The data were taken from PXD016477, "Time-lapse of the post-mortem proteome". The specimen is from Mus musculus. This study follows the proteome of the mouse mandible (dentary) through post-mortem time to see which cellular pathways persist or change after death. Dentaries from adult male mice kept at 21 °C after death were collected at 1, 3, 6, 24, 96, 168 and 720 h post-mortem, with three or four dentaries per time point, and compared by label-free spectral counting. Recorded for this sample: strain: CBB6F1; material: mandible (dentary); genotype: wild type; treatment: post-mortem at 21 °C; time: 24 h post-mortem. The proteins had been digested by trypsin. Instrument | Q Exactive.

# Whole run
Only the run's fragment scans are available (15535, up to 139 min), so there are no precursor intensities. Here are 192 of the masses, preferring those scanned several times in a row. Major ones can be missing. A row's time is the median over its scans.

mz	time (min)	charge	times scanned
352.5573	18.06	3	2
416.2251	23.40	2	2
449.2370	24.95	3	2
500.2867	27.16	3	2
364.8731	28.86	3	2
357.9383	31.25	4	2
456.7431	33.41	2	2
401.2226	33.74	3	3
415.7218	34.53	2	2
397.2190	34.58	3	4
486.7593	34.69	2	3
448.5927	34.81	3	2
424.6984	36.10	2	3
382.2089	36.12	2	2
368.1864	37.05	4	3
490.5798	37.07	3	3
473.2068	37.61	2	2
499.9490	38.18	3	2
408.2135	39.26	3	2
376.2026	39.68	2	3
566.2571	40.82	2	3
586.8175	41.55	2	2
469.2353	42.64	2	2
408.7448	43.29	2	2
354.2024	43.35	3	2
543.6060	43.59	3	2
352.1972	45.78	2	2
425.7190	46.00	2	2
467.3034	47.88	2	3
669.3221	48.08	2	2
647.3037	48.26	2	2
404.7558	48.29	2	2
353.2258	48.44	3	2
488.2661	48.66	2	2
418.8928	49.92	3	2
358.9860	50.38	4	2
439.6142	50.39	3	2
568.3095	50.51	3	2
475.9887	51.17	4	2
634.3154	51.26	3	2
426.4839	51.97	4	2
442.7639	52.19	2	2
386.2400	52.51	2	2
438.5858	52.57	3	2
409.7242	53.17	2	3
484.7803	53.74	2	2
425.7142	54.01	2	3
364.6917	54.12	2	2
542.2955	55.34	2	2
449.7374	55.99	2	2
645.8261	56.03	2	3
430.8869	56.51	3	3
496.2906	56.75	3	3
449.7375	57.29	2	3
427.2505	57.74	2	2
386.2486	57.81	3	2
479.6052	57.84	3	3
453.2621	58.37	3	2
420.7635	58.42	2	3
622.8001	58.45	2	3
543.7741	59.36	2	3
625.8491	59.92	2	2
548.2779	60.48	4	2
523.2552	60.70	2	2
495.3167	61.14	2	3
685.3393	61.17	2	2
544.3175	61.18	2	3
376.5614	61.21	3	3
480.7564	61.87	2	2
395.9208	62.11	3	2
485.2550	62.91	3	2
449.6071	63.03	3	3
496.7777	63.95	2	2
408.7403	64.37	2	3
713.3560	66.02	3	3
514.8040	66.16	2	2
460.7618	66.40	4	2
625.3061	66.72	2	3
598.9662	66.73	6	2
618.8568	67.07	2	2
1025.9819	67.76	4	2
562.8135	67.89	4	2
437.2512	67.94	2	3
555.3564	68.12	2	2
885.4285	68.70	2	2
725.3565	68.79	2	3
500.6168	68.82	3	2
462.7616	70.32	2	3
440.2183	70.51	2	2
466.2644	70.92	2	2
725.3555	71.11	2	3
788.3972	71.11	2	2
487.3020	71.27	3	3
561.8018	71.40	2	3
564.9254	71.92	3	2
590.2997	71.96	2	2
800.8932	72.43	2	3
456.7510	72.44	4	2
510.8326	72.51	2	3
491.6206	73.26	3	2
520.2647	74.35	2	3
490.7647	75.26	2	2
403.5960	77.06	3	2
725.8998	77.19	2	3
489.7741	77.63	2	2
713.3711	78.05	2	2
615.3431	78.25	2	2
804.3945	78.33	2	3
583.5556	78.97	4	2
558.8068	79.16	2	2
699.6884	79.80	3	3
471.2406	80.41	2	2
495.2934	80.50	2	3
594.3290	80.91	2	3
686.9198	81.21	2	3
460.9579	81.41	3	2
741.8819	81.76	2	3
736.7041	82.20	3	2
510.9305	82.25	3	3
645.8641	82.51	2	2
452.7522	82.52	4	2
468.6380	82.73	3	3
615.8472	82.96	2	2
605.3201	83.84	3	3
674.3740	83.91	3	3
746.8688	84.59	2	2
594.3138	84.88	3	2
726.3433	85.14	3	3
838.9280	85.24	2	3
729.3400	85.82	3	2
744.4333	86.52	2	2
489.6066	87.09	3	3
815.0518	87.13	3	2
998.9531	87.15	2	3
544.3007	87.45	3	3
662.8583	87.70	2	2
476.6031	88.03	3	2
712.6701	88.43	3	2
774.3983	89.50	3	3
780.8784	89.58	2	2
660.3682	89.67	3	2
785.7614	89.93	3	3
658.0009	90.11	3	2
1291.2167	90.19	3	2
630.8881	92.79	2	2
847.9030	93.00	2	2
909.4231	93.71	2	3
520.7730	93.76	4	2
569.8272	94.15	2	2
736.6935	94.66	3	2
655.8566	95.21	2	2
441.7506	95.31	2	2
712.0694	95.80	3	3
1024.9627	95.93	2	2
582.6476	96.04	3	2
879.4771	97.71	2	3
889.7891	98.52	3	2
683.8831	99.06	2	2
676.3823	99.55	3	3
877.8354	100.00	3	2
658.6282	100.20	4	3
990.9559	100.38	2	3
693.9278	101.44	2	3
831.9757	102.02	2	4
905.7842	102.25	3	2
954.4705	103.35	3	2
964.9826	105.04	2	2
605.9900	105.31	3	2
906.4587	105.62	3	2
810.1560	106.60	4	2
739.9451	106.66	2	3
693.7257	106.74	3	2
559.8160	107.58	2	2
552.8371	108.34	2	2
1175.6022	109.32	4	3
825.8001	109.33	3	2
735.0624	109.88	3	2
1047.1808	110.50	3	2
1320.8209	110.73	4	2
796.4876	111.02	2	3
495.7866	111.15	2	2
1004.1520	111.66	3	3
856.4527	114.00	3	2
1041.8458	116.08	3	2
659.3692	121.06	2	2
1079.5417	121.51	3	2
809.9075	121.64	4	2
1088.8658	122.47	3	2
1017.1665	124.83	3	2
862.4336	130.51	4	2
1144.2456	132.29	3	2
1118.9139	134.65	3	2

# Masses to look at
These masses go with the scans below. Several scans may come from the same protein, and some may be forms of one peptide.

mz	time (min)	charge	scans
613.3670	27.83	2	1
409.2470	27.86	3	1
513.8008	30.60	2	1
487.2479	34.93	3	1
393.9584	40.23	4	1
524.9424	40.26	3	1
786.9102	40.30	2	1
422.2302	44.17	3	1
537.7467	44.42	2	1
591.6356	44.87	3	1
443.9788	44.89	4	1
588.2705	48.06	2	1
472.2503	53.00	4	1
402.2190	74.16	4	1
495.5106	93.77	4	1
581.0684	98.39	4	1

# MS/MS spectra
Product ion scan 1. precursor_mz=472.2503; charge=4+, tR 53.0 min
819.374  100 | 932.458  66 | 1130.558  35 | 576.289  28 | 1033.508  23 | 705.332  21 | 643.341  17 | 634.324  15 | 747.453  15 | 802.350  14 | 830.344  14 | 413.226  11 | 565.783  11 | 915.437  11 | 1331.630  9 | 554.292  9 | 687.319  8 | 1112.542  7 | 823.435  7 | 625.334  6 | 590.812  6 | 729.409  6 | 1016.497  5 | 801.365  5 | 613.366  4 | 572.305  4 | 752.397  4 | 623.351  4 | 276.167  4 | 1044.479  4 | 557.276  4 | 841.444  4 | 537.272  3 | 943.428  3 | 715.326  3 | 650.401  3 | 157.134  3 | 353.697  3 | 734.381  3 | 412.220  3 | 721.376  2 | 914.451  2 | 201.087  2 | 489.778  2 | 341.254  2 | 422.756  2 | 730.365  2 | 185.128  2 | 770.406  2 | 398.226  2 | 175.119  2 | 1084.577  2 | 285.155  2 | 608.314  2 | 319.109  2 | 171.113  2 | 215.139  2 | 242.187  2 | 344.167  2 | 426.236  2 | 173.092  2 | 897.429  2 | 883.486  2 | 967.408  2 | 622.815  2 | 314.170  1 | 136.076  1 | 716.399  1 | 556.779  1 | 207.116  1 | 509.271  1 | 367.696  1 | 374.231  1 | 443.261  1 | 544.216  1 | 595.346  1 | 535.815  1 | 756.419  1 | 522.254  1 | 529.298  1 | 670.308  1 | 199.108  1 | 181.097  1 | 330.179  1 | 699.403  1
Fragment ions: 819.374 = y6, 932.458 = y7, 1130.558 = y9, 576.289 = y4, 1033.508 = y8, 705.332 = y5, 802.350 = y6-NH3, 413.226 = y3, 565.783 = y9 2+, 915.437 = y7-NH3, 1331.630 = y11, 687.319 = y5-H2O, 1112.542 = y9-H2O, 801.365 = y6-H2O, 276.167 = y2, 157.134 = a2, 914.451 = y7-H2O, 201.087 = int. AE, 730.365 = y12 2+, 185.128 = b2, 175.119 = y1, 171.113 = int. PT-CO, 215.139 = int. TL, 242.187 = int. LK, 344.167 = y5-H2O 2+, 426.236 = int. NPTL, 173.092 = int. AE-CO, 314.170 = b3, 136.076 = imm(Y), 556.779 = y9-H2O 2+, 207.116 = y3 2+, 443.261 = int. LKSN, 544.216 = int. NEYH, 756.419 = b7, 199.108 = int. PT, 181.097 = int. PT-H2O, 330.179 = int. KSN
Proposed sequence: LAELKSNPTLNEYHTR
Reliability: almost certain
From: Apolipoprotein A-I (Apoa1, Q00623)

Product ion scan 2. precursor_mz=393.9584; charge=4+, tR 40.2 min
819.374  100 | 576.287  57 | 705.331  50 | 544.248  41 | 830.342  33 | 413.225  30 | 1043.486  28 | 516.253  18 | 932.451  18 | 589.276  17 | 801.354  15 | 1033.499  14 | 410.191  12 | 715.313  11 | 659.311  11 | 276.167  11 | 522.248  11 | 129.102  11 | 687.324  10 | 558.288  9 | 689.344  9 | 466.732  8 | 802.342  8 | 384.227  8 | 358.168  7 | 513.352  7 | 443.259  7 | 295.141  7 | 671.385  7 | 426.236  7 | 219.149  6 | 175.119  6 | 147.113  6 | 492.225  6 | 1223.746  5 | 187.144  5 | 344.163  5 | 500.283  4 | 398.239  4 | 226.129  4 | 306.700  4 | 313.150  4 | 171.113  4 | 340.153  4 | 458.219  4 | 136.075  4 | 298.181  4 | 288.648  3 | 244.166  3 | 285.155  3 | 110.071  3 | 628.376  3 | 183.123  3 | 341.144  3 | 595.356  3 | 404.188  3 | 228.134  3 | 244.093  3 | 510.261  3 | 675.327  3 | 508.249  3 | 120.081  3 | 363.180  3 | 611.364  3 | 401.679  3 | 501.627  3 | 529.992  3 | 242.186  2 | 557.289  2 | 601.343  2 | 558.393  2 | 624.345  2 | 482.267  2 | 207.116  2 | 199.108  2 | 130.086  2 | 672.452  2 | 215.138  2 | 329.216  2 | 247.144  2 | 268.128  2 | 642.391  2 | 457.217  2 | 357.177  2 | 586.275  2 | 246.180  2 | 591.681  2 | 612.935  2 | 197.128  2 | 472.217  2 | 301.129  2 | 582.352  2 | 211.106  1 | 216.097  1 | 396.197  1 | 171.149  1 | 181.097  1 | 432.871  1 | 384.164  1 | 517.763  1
Relative to scan 1, the neutral mass is about 313.17 Da lighter. The peaks in common include scan 1's y2, y3, y3 2+, y4, y5, y6, y7 and y8. Shifted by that mass: scan 1's b7 to 443.259 (b4 here).
Fragment ions: 819.374 = y6, 576.287 = y4, 705.331 = y5, 413.225 = y3, 932.451 = y7, 1033.499 = y8, 410.191 = y6 2+, 276.167 = y2, 687.324 = y5-H2O, 466.732 = y7 2+, 802.342 = y6-NH3, 443.259 = b4, 295.141 = int. NPT-H2O, 426.236 = b4-NH3, 175.119 = y1, 187.144 = int. TL-CO, 344.163 = y5-H2O 2+, 313.150 = int. NPT, 171.113 = int. PT-CO, 458.219 = y7-NH3 2+, 136.075 = imm(Y), 288.648 = y4 2+, 110.071 = imm(H), 228.134 = int. LN, 244.093 = int. NE, 508.249 = y8-H2O 2+, 401.679 = y6-NH3 2+, 242.186 = b2, 207.116 = y3 2+, 199.108 = int. PT, 215.138 = int. TL, 329.216 = b3, 357.177 = int. LNE, 197.128 = int. TL-H2O, 301.129 = int. YH, 216.097 = int. NE-CO, 396.197 = y3-NH3, 181.097 = int. PT-H2O
Proposed sequence: LKSNPTLNEYHTR
Reliability: almost certain
From: Apolipoprotein A-I (Apoa1, Q00623)

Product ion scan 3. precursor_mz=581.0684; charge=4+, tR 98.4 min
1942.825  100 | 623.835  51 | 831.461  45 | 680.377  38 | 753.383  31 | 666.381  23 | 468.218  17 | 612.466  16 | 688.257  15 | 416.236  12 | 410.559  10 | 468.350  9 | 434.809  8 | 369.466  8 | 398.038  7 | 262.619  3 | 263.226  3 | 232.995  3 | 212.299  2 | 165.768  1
Fragment ions: 623.835 = b11 2+, 831.461 = y7, 680.377 = b12 2+, 753.383 = b7, 416.236 = y7 2+
Proposed sequence: ARPALEDLRHSLMPMLETLK
Reliability: about even
From: Apolipoprotein A-I (Apoa1, Q00623), if the peptide is right

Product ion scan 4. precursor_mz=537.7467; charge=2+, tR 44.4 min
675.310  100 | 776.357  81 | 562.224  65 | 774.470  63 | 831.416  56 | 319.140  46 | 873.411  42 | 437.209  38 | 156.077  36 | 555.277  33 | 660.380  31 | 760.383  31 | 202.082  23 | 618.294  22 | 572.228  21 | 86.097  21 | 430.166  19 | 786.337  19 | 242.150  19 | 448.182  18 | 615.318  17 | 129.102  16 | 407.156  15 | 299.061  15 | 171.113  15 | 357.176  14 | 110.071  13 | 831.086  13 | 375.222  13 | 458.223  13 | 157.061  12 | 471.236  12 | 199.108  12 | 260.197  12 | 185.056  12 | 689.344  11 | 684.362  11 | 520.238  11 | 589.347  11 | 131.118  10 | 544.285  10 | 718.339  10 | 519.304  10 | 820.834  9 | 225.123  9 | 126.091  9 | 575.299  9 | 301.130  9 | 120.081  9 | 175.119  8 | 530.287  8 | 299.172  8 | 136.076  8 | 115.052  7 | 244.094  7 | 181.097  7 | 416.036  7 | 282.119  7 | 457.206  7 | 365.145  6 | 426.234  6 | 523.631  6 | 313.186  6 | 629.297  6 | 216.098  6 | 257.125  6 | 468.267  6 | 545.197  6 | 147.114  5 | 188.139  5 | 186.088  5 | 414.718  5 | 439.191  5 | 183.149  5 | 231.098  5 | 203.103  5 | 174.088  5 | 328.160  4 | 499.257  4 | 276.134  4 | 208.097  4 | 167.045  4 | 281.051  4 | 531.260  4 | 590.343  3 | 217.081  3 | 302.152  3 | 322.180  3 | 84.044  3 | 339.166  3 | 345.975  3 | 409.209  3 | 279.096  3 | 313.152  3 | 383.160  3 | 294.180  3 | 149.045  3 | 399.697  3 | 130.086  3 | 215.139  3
Fragment ions: 675.310 = y5, 776.357 = y6, 562.224 = y4, 319.140 = y2, 873.411 = y7, 437.209 = y7 2+, 156.077 = y1, 555.277 = int. PTLNE, 202.082 = b2, 86.097 = imm(L/I), 448.182 = y3, 407.156 = int. NEY, 357.176 = int. LNE, 110.071 = imm(H), 458.223 = int. TLNE, 185.056 = b2-NH3, 520.238 = int. LNEY, 718.339 = int. PTLNEY, 301.130 = y2-H2O, 136.076 = imm(Y), 426.234 = int. NPTL, 545.197 = y4-NH3, 174.088 = a2, 84.044 = imm(E-H2O), 339.166 = int. LNE-H2O, 313.152 = int. NPT, 383.160 = b4-NH3
Proposed sequence: SNPTLNEYH
Reliability: almost certain
From: Apolipoprotein A-I (Apoa1, Q00623)

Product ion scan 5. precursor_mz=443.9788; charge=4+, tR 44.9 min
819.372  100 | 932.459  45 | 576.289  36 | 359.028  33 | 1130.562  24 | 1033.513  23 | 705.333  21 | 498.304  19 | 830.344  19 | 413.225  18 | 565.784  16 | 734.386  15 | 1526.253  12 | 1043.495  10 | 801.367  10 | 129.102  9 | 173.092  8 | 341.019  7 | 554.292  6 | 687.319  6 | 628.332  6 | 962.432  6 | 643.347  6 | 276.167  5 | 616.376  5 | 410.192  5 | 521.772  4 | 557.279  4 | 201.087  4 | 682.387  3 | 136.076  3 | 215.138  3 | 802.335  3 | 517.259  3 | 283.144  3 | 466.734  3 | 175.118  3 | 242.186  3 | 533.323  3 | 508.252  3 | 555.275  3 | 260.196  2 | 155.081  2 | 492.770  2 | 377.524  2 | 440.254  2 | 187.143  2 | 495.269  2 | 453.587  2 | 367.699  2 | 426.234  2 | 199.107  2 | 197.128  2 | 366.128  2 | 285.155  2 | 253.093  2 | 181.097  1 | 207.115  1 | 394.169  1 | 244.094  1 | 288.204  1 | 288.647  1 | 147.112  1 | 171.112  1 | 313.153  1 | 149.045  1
Compared with scan 1, the neutral mass is about 113.09 Da lighter. Shared peaks include scan 1's y3 2+, y4, y5, y6, y7, y8, y9 and y9 2+. Moved by the same mass: scan 1's b3 to 201.087 (b2 here), b7 to 643.347 (b6 here).
Fragment ions: 819.372 = y6, 932.459 = y7, 576.289 = y4, 1130.562 = y9, 1033.513 = y8, 705.333 = y5, 413.225 = y3, 565.784 = y9 2+, 801.367 = y6-H2O, 173.092 = a2, 687.319 = y5-H2O, 643.347 = b6, 276.167 = y2, 410.192 = y6 2+, 201.087 = b2, 136.076 = imm(Y), 215.138 = int. TL, 517.259 = y8 2+, 466.734 = y7 2+, 175.118 = y1, 242.186 = int. LK, 508.252 = y8-H2O 2+, 555.275 = int. PTLNE, 377.524 = y9 3+, 187.143 = int. TL-CO, 426.234 = int. NPTL, 199.107 = int. PT, 197.128 = int. TL-H2O, 181.097 = int. PT-H2O, 207.115 = y3 2+, 244.094 = int. NE, 288.647 = y4 2+, 171.112 = int. PT-CO, 313.153 = int. NPT
Proposed sequence: AELKSNPTLNEYHTR
Reliability: almost certain
From: Apolipoprotein A-I (Apoa1, Q00623)

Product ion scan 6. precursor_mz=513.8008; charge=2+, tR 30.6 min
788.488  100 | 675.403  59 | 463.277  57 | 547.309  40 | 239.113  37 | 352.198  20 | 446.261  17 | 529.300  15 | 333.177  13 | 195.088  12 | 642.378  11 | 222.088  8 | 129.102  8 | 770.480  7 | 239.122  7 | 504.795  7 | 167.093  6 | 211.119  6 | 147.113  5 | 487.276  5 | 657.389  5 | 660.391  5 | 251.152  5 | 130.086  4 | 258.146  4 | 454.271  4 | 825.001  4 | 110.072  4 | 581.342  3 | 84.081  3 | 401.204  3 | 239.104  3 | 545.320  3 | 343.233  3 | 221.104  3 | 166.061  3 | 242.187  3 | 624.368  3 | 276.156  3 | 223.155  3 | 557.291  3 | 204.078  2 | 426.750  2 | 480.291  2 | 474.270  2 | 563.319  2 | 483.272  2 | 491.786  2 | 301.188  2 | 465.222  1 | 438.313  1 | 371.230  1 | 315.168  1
Fragment ions: 788.488 = y7, 675.403 = y6, 463.277 = y8 2+, 547.309 = y5, 239.113 = b2, 352.198 = b3, 446.261 = y4, 529.300 = y5-H2O, 333.177 = y3, 129.102 = y1-H2O, 770.480 = y7-H2O, 504.795 = precursor-H2O 2+, 211.119 = a2, 147.113 = y1, 657.389 = y6-H2O, 251.152 = int. HL, 130.086 = y1-NH3, 258.146 = y2-H2O, 454.271 = y8-H2O 2+, 110.072 = imm(H), 581.342 = b5, 84.081 = imm(K-NH3), 401.204 = int. TLGE, 343.233 = int. LKT, 221.104 = b2-H2O, 242.187 = int. LK, 276.156 = y2, 223.155 = int. HL-CO, 480.291 = b4, 315.168 = y3-H2O
Proposed sequence: THLKTLGEK
Reliability: almost certain
From: Apolipoprotein A-I (Apoa1, Q00623)

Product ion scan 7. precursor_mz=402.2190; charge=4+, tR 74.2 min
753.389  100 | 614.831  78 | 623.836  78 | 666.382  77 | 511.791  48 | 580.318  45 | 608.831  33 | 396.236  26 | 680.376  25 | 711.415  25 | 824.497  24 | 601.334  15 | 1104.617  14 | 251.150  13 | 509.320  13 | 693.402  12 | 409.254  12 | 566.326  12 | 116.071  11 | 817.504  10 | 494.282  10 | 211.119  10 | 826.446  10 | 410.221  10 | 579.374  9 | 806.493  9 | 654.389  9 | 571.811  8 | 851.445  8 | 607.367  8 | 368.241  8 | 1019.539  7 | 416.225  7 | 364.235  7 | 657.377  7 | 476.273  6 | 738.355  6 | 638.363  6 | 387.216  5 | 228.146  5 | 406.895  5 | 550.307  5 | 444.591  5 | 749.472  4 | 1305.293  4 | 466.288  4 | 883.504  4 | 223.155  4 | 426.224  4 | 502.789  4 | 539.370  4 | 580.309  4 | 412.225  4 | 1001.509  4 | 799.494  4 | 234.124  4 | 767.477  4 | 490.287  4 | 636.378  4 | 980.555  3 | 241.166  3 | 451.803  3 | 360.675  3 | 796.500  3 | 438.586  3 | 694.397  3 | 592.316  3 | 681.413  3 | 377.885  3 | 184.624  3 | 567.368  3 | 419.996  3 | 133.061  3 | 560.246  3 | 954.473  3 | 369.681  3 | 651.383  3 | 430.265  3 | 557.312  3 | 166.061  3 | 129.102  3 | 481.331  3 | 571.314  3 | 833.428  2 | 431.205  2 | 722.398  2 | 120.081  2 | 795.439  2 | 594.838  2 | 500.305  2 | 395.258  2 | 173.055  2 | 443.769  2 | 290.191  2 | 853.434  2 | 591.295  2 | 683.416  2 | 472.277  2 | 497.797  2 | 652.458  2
Fragment ions: 753.389 = b7, 614.831 = b11-H2O 2+, 623.836 = b11 2+, 511.791 = b9 2+, 580.318 = b10 2+, 396.236 = b4, 680.376 = b12 2+, 509.320 = b5, 116.071 = y1, 494.282 = int. LRHS, 211.119 = b2-NH3, 571.811 = b10-NH3 2+, 368.241 = a4, 416.225 = b11 3+, 638.363 = b6, 387.216 = b10 3+, 228.146 = b2, 502.789 = b9-H2O 2+, 571.314 = b10-H2O 2+
Proposed sequence: ARPALEDLRHSLMP
Reliability: almost certain
From: Apolipoprotein A-I (Apoa1, Q00623)

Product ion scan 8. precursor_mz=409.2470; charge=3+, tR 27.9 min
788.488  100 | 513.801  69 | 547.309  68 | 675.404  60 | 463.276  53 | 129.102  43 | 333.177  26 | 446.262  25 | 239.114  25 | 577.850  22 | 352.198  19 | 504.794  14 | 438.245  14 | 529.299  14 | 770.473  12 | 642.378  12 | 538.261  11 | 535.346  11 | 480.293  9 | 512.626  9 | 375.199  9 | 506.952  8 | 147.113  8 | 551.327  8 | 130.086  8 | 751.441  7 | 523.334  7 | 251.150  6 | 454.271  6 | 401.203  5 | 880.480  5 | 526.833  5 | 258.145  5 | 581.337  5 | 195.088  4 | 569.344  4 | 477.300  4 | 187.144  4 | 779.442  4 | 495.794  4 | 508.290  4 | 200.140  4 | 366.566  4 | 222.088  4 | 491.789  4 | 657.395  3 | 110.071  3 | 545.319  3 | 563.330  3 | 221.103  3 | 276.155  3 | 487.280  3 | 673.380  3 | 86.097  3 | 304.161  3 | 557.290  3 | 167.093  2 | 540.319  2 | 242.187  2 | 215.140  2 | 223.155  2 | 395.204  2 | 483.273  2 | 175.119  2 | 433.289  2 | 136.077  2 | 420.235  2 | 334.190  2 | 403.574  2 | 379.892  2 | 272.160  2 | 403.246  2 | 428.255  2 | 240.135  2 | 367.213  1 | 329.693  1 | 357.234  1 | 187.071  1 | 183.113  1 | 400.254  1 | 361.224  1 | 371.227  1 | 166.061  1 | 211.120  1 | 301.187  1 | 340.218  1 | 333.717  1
Against scan 6, this peptide measures about 199.13 Da heavier. The peaks in common include scan 6's y1, y2, y3, y4, y5, y6, y7 and y8 2+. Moved by the same mass: that scan's b2 to 438.245 (b4 here), b3 to 551.327 (b5 here).
Fragment ions: 788.488 = y7, 513.801 = y9 2+, 547.309 = y5, 675.404 = y6, 463.276 = y8 2+, 129.102 = y1-H2O, 333.177 = y3, 446.262 = y4, 239.114 = int. TH, 577.850 = y10 2+, 352.198 = int. THL, 504.794 = y9-H2O 2+, 438.245 = b4, 529.299 = y5-H2O, 770.473 = y7-H2O, 480.293 = int. KTHL, 147.113 = y1, 551.327 = b5, 130.086 = y1-NH3, 523.334 = a5, 251.150 = int. HL, 454.271 = y8-H2O 2+, 401.203 = int. TLGE, 258.145 = y2-H2O, 187.144 = int. TL-CO, 200.140 = b2, 657.395 = y6-H2O, 110.071 = imm(H), 221.103 = int. TH-H2O, 276.155 = y2, 86.097 = imm(L/I), 167.093 = y3 2+, 540.319 = b10 2+, 242.187 = int. LK, 215.140 = int. TL, 223.155 = int. HL-CO, 420.235 = b4-H2O, 334.190 = int. THL-H2O, 403.574 = precursor-NH3 3+, 272.160 = int. TLG, 403.246 = precursor-H2O 3+, 329.693 = y6-NH3 2+, 187.071 = int. GE, 183.113 = b2-NH3, 400.254 = int. KTLG, 211.120 = int. TH-CO, 301.187 = b3, 340.218 = b6 2+
Proposed sequence: AKTHLKTLGEK
Reliability: almost certain
From: Apolipoprotein A-I (Apoa1, Q00623)

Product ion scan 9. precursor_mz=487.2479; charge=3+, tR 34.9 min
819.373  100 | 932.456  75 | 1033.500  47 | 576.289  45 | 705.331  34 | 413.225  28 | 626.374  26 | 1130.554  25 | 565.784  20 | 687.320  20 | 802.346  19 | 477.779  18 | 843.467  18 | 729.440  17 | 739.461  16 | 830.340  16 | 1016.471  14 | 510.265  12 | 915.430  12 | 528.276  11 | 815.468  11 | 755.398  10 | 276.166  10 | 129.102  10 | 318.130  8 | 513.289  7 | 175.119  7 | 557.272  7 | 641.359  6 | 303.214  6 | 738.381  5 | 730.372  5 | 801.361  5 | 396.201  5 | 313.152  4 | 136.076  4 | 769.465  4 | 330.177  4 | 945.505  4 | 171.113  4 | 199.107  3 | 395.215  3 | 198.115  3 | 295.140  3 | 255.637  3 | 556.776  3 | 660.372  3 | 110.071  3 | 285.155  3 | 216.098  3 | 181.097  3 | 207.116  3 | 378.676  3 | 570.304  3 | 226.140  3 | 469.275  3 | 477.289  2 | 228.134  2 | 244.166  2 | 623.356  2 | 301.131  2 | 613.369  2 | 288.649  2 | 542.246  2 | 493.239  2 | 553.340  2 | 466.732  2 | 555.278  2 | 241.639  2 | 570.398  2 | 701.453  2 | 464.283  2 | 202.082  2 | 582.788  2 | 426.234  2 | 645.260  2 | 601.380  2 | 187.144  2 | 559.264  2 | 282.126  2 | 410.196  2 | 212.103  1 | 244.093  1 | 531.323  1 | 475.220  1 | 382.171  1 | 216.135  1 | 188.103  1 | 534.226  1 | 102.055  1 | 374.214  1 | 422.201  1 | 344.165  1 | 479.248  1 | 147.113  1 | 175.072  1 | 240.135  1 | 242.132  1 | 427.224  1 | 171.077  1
Against scan 2, this peptide measures about 113.08 Da lighter. Recurring here: that scan's y3 2+, y4, y4 2+, y5, y6, y7, y7 2+ and y8. Moved by the same mass: scan 2's b3 to 216.135 (b2 here), b4 to 330.177 (b3 here).
Fragment ions: 819.373 = y6, 932.456 = y7, 1033.500 = y8, 576.289 = y4, 705.331 = y5, 413.225 = y3, 1130.554 = y9, 565.784 = y9 2+, 687.320 = y5-H2O, 802.346 = y6-NH3, 1016.471 = y8-NH3, 510.265 = b5-H2O, 915.430 = y7-NH3, 528.276 = b5, 755.398 = b7, 276.166 = y2, 175.119 = y1, 557.272 = y9-NH3 2+, 641.359 = b6, 738.381 = b7-NH3, 730.372 = precursor 2+, 801.361 = y6-H2O, 396.201 = y3-NH3, 313.152 = b3-NH3, 136.076 = imm(Y), 330.177 = b3, 199.107 = b2-NH3, 395.215 = y3-H2O, 255.637 = b5-H2O 2+, 556.776 = y9-H2O 2+, 110.071 = imm(H), 216.098 = int. NE-CO, 207.116 = y3 2+, 228.134 = int. LN, 623.356 = b6-H2O, 301.131 = int. YH, 613.369 = a6, 288.649 = y4 2+, 466.732 = y7 2+, 555.278 = int. PTLNE, 202.082 = int. SN, 426.234 = int. NPTL, 559.264 = y4-NH3, 212.103 = int. NP, 244.093 = int. NE, 216.135 = b2, 102.055 = imm(E), 344.165 = y5-H2O 2+, 427.224 = b4
Proposed sequence: KSNPTLNEYHTR
Reliability: almost certain
From: Apolipoprotein A-I (Apoa1, Q00623)

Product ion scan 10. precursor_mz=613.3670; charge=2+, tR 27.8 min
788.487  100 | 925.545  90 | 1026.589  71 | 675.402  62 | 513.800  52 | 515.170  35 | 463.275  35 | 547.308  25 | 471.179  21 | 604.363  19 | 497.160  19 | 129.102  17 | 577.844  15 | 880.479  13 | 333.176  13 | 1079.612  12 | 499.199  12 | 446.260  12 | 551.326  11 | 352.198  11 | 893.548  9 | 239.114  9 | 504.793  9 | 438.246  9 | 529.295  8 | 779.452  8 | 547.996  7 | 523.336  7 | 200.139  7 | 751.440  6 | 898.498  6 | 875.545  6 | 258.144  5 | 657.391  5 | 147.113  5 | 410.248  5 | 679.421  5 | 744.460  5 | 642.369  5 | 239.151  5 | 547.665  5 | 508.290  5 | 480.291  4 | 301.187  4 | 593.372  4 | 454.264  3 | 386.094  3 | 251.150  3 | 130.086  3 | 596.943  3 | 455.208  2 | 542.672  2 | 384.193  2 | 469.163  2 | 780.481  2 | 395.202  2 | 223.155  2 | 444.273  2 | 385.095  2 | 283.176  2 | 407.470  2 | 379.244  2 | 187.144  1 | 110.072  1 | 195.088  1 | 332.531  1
The same neutral mass as scan 8, in a different charge state and at about the same time. The peaks in common include scan 8's y3, y4, y5, y6, y7, y8 2+, y9 2+ and y10 2+.
Fragment ions: 788.487 = y7, 925.545 = y8, 1026.589 = y9, 675.402 = y6, 513.800 = y9 2+, 463.275 = y8 2+, 547.308 = y5, 604.363 = precursor-H2O 2+, 129.102 = y1-H2O, 577.844 = y10 2+, 333.176 = y3, 1079.612 = b10, 446.260 = y4, 551.326 = b5, 352.198 = int. THL, 893.548 = b8, 239.114 = int. TH, 504.793 = y9-H2O 2+, 438.246 = b4, 529.295 = y5-H2O, 523.336 = a5, 200.139 = b2, 875.545 = b8-H2O, 258.144 = y2-H2O, 657.391 = y6-H2O, 147.113 = y1, 410.248 = a4, 679.421 = b6, 480.291 = int. KTHL, 301.187 = b3, 251.150 = int. HL, 130.086 = y1-NH3, 780.481 = b7, 223.155 = int. HL-CO, 283.176 = b3-H2O, 379.244 = int. HLK, 110.072 = imm(H)
Proposed sequence: AKTHLKTLGEK
Reliability: almost certain
From: Apolipoprotein A-I (Apoa1, Q00623)

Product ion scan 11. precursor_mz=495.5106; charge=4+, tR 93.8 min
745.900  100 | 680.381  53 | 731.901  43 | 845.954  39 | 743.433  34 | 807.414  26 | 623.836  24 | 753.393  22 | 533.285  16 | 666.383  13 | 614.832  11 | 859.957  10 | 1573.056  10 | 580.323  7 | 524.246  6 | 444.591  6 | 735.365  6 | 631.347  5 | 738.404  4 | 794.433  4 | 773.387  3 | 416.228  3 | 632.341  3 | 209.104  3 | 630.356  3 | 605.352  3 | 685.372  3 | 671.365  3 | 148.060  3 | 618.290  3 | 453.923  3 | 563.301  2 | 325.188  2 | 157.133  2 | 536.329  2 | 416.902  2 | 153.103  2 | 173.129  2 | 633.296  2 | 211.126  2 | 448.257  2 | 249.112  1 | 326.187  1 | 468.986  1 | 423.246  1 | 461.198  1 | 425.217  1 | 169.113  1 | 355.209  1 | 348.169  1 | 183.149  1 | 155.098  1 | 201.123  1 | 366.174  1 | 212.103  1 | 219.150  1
Relative to scan 7, the neutral mass is about 373.17 Da heavier. The peaks in common include scan 7's b7, b10 2+, b11 2+, b11 3+ and b12 2+.
Fragment ions: 745.900 = b13 2+, 680.381 = b12 2+, 623.836 = b11 2+, 753.393 = b7, 614.832 = b11-H2O 2+, 859.957 = b15 2+, 580.323 = b10 2+, 794.433 = b14 2+, 416.228 = b11 3+, 148.060 = y1, 453.923 = b12 3+, 173.129 = int. SL-CO, 201.123 = int. SL
Proposed sequence: ARPALEDLRHSLMPMLE
Reliability: almost certain
From: Apolipoprotein A-I (Apoa1, Q00623)

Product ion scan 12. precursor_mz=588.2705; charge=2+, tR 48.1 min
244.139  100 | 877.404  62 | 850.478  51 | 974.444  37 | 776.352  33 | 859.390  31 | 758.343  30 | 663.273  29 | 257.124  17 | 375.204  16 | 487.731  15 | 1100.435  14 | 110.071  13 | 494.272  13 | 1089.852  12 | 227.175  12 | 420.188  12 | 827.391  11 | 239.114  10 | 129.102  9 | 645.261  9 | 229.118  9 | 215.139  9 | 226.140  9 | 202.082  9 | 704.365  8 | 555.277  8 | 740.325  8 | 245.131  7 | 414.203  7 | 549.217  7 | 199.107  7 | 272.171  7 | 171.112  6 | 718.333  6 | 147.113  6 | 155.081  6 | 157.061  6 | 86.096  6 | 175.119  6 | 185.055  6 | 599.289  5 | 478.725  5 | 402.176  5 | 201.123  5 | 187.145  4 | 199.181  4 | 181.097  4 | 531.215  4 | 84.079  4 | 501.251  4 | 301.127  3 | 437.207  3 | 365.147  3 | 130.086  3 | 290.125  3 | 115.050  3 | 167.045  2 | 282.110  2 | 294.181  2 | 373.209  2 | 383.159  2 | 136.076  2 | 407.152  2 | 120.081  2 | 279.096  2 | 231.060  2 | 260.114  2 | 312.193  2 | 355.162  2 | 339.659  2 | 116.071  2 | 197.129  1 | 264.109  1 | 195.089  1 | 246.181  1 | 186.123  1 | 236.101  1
Compared with scan 4, this peptide measures about 101.05 Da heavier. Recurring here: that scan's b2. Moved by the same mass: scan 4's y1 to 257.124 (y2 here), y2 to 420.188 (y3 here), y4 to 663.273 (y5 here), y5 to 776.352 (y6 here), y6 to 877.404 (y7 here).
Fragment ions: 877.404 = y7, 776.352 = y6, 859.390 = y7-H2O, 758.343 = y6-H2O, 663.273 = y5, 257.124 = y2, 487.731 = y8 2+, 110.071 = imm(H), 420.188 = y3, 239.114 = y2-H2O, 645.261 = y5-H2O, 215.139 = int. TL, 202.082 = b2, 555.277 = int. PTLNE, 199.107 = int. PT, 171.112 = int. PT-CO, 86.096 = imm(L/I), 185.055 = b2-NH3, 478.725 = y8-H2O 2+, 402.176 = y3-H2O, 187.145 = int. TL-CO, 181.097 = int. PT-H2O, 531.215 = y4-H2O, 301.127 = int. YH, 282.110 = b3-NH3, 294.181 = int. PTL-H2O, 383.159 = b4-NH3, 136.076 = imm(Y), 312.193 = int. PTL, 197.129 = int. TL-H2O
Proposed sequence: SNPTLNEYHT
Reliability: almost certain
From: Apolipoprotein A-I (Apoa1, Q00623)

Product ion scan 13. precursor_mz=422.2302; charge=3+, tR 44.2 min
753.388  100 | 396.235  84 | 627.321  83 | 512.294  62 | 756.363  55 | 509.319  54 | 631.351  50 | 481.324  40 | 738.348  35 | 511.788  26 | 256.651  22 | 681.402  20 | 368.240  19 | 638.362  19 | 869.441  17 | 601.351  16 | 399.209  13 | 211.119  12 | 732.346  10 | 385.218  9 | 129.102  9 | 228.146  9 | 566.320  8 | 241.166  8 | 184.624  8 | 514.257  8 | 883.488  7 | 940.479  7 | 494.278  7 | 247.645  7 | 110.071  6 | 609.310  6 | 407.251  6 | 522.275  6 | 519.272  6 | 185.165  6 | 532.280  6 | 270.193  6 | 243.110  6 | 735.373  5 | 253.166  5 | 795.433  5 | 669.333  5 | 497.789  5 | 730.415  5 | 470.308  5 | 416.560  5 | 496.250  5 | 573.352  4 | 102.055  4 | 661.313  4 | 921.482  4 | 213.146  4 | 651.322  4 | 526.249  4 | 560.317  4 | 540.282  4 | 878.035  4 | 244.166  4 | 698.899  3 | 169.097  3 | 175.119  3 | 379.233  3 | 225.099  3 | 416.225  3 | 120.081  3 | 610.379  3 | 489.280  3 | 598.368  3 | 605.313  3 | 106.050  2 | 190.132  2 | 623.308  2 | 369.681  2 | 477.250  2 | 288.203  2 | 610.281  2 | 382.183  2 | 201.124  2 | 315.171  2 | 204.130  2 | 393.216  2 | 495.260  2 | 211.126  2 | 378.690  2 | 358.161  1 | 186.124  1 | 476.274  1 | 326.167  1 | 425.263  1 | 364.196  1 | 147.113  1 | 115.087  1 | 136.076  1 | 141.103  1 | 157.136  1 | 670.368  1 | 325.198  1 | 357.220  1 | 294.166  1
Compared with scan 7, this peptide measures about 341.18 Da lighter. Shared peaks include scan 7's b2, b4, b5, b6, b7 and b9 2+.
Fragment ions: 753.388 = b7, 396.235 = b4, 627.321 = y5, 512.294 = y4, 756.363 = y6, 509.319 = b5, 481.324 = a5, 738.348 = y6-H2O, 511.788 = b9 2+, 256.651 = y4 2+, 368.240 = a4, 638.362 = b6, 869.441 = y7, 399.209 = y3, 211.119 = b2-NH3, 385.218 = int. DLR, 228.146 = b2, 940.479 = y8, 494.278 = y4-H2O, 247.645 = y4-H2O 2+, 110.071 = imm(H), 609.310 = y5-H2O, 407.251 = int. LRH, 522.275 = int. DLRH, 519.272 = y9 2+, 270.193 = int. LR, 243.110 = y2, 735.373 = b7-H2O, 416.560 = precursor-H2O 3+ M+1, 102.055 = imm(E), 526.249 = int. PALED, 169.097 = int. PA, 225.099 = y2-H2O, 416.225 = precursor-H2O 3+, 106.050 = y1, 369.681 = y6-H2O 2+, 382.183 = y3-NH3, 358.161 = int. LED, 141.103 = int. PA-CO, 325.198 = b3, 294.166 = int. RH
Proposed sequence: ARPALEDLRHS
Reliability: almost certain
From: Apolipoprotein A-I (Apoa1, Q00623)

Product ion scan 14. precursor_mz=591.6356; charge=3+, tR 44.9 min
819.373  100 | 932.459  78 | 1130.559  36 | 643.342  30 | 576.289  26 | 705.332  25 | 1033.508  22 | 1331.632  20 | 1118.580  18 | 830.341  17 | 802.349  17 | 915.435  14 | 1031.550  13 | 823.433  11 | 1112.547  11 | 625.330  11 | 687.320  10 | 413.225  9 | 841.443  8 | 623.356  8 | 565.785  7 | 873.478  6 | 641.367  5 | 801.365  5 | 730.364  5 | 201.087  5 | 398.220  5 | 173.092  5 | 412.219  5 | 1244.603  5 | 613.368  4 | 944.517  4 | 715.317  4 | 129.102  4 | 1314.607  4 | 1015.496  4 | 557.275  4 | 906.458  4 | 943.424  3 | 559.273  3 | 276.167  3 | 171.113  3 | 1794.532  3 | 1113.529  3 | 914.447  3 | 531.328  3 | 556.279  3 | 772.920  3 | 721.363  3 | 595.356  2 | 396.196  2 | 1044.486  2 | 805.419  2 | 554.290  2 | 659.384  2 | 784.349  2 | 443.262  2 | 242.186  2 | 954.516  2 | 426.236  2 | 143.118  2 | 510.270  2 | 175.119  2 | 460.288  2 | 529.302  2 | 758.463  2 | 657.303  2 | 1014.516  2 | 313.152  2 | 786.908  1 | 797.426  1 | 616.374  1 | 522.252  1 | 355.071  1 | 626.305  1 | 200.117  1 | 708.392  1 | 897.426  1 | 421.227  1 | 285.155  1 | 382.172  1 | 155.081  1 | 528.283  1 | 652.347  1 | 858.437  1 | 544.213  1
Same neutral mass as scan 5, in a different charge state and at about the same time. Recurring here: that scan's y3, y4, y5, y6, y7, y8, y9 and y9 2+.
Fragment ions: 819.373 = y6, 932.459 = y7, 1130.559 = y9, 643.342 = b6, 576.289 = y4, 705.332 = y5, 1033.508 = y8, 1331.632 = y11, 802.349 = y6-NH3, 915.435 = y7-NH3, 823.433 = b8-H2O, 1112.547 = y9-H2O, 625.330 = b6-H2O, 687.320 = y5-H2O, 413.225 = y3, 841.443 = b8, 565.785 = y9 2+, 801.365 = y6-H2O, 730.364 = y12 2+, 201.087 = b2, 173.092 = a2, 412.219 = b8-H2O 2+, 1244.603 = y10, 1314.607 = y11-NH3, 1015.496 = y8-H2O, 557.275 = y9-NH3 2+, 276.167 = y2, 1113.529 = y9-NH3, 914.447 = y7-H2O, 721.363 = y12-H2O 2+, 396.196 = y3-NH3, 443.262 = int. LKSN, 242.186 = int. LK, 426.236 = int. NPTL, 175.119 = y1, 529.302 = b5, 313.152 = int. NPT, 786.908 = y13 2+, 421.227 = b8 2+, 544.213 = int. NEYH
Proposed sequence: AELKSNPTLNEYHTR
Reliability: almost certain
From: Apolipoprotein A-I (Apoa1, Q00623)

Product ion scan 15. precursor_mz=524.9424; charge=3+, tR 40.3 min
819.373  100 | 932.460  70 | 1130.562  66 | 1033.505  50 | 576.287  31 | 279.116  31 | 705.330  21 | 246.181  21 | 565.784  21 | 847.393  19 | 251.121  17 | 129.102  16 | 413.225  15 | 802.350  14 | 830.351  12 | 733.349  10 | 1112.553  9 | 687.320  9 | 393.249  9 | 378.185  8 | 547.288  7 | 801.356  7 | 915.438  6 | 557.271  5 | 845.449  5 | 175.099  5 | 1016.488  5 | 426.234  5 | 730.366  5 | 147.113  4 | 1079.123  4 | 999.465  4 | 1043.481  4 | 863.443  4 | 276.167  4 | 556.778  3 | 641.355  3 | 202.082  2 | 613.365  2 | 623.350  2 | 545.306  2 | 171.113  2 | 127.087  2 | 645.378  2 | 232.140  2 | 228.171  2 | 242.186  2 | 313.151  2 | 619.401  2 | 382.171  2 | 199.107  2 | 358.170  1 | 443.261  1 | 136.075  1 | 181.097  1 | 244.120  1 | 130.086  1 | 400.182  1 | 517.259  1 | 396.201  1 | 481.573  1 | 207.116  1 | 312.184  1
Same neutral mass as scan 2, in a different charge state and at about the same time. Shared peaks include scan 2's y2, y3, y3 2+, y4, y5, y6, y7 and y8.
Fragment ions: 819.373 = y6, 932.460 = y7, 1130.562 = y9, 1033.505 = y8, 576.287 = y4, 705.330 = y5, 565.784 = y9 2+, 413.225 = y3, 802.350 = y6-NH3, 1112.553 = y9-H2O, 687.320 = y5-H2O, 801.356 = y6-H2O, 915.438 = y7-NH3, 557.271 = y9-NH3 2+, 1016.488 = y8-NH3, 426.234 = b4-NH3, 730.366 = y12 2+, 276.167 = y2, 556.778 = y9-H2O 2+, 641.355 = b6, 202.082 = int. SN, 613.365 = a6, 623.350 = b6-H2O, 171.113 = int. PT-CO, 242.186 = b2, 313.151 = int. NPT, 199.107 = int. PT, 443.261 = b4, 136.075 = imm(Y), 181.097 = int. PT-H2O, 400.182 = int. SNPT, 517.259 = y8 2+, 396.201 = y3-NH3, 207.116 = y3 2+
Proposed sequence: LKSNPTLNEYHTR
Reliability: almost certain
From: Apolipoprotein A-I (Apoa1, Q00623)

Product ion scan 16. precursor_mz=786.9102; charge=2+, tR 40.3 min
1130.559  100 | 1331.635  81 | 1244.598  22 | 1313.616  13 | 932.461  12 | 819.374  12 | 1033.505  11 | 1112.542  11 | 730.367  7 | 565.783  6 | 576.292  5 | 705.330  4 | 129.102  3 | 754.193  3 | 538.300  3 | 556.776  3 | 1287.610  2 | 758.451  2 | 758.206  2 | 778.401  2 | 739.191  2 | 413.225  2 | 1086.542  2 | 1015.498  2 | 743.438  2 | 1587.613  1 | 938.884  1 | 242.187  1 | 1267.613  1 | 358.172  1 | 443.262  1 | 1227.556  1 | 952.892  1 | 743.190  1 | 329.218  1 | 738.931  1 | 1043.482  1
The same neutral mass as scan 15, in a different charge state and at about the same time. Shared peaks include scan 15's y4, y5, y6, y7, y8, y9, y9 2+ and y12 2+.
Fragment ions: 1130.559 = y9, 1331.635 = y11, 1244.598 = y10, 1313.616 = y11-H2O, 932.461 = y7, 819.374 = y6, 1033.505 = y8, 1112.542 = y9-H2O, 730.367 = y12 2+, 565.783 = y9 2+, 576.292 = y4, 705.330 = y5, 556.776 = y9-H2O 2+, 778.401 = precursor-NH3 2+, 413.225 = y3, 1015.498 = y8-H2O, 242.187 = b2, 443.262 = b4, 329.218 = b3
Proposed sequence: LKSNPTLNEYHTR
Reliability: almost certain
From: Apolipoprotein A-I (Apoa1, Q00623)

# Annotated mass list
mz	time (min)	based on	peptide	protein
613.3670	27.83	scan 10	AKTHLKTLGEK	Apoa1
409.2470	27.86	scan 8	AKTHLKTLGEK	Apoa1
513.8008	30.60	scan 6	THLKTLGEK	Apoa1
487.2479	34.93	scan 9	KSNPTLNEYHTR	Apoa1
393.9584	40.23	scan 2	LKSNPTLNEYHTR	Apoa1
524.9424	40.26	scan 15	LKSNPTLNEYHTR	Apoa1
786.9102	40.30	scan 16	LKSNPTLNEYHTR	Apoa1
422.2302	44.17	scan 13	ARPALEDLRHS	Apoa1
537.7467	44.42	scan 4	SNPTLNEYH	Apoa1
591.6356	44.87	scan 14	AELKSNPTLNEYHTR	Apoa1
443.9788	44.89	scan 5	AELKSNPTLNEYHTR	Apoa1
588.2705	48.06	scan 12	SNPTLNEYHT	Apoa1
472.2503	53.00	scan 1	LAELKSNPTLNEYHTR	Apoa1
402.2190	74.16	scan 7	ARPALEDLRHSLMP	Apoa1
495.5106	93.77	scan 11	ARPALEDLRHSLMPMLE	Apoa1
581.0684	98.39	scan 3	ARPALEDLRHSLMPMLETLK (uncertain)	Apoa1, if the peptide is right

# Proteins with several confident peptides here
- Scans 1, 2, 4, 5, 6, 7, 8, 9, 10, 11, 12, 13, 14, 15 and 16: 11 peptides of Apolipoprotein A-I (Apoa1, Q00623). These scans cover residues 201-244 of its 264 residues. Scan 3 may belong here too.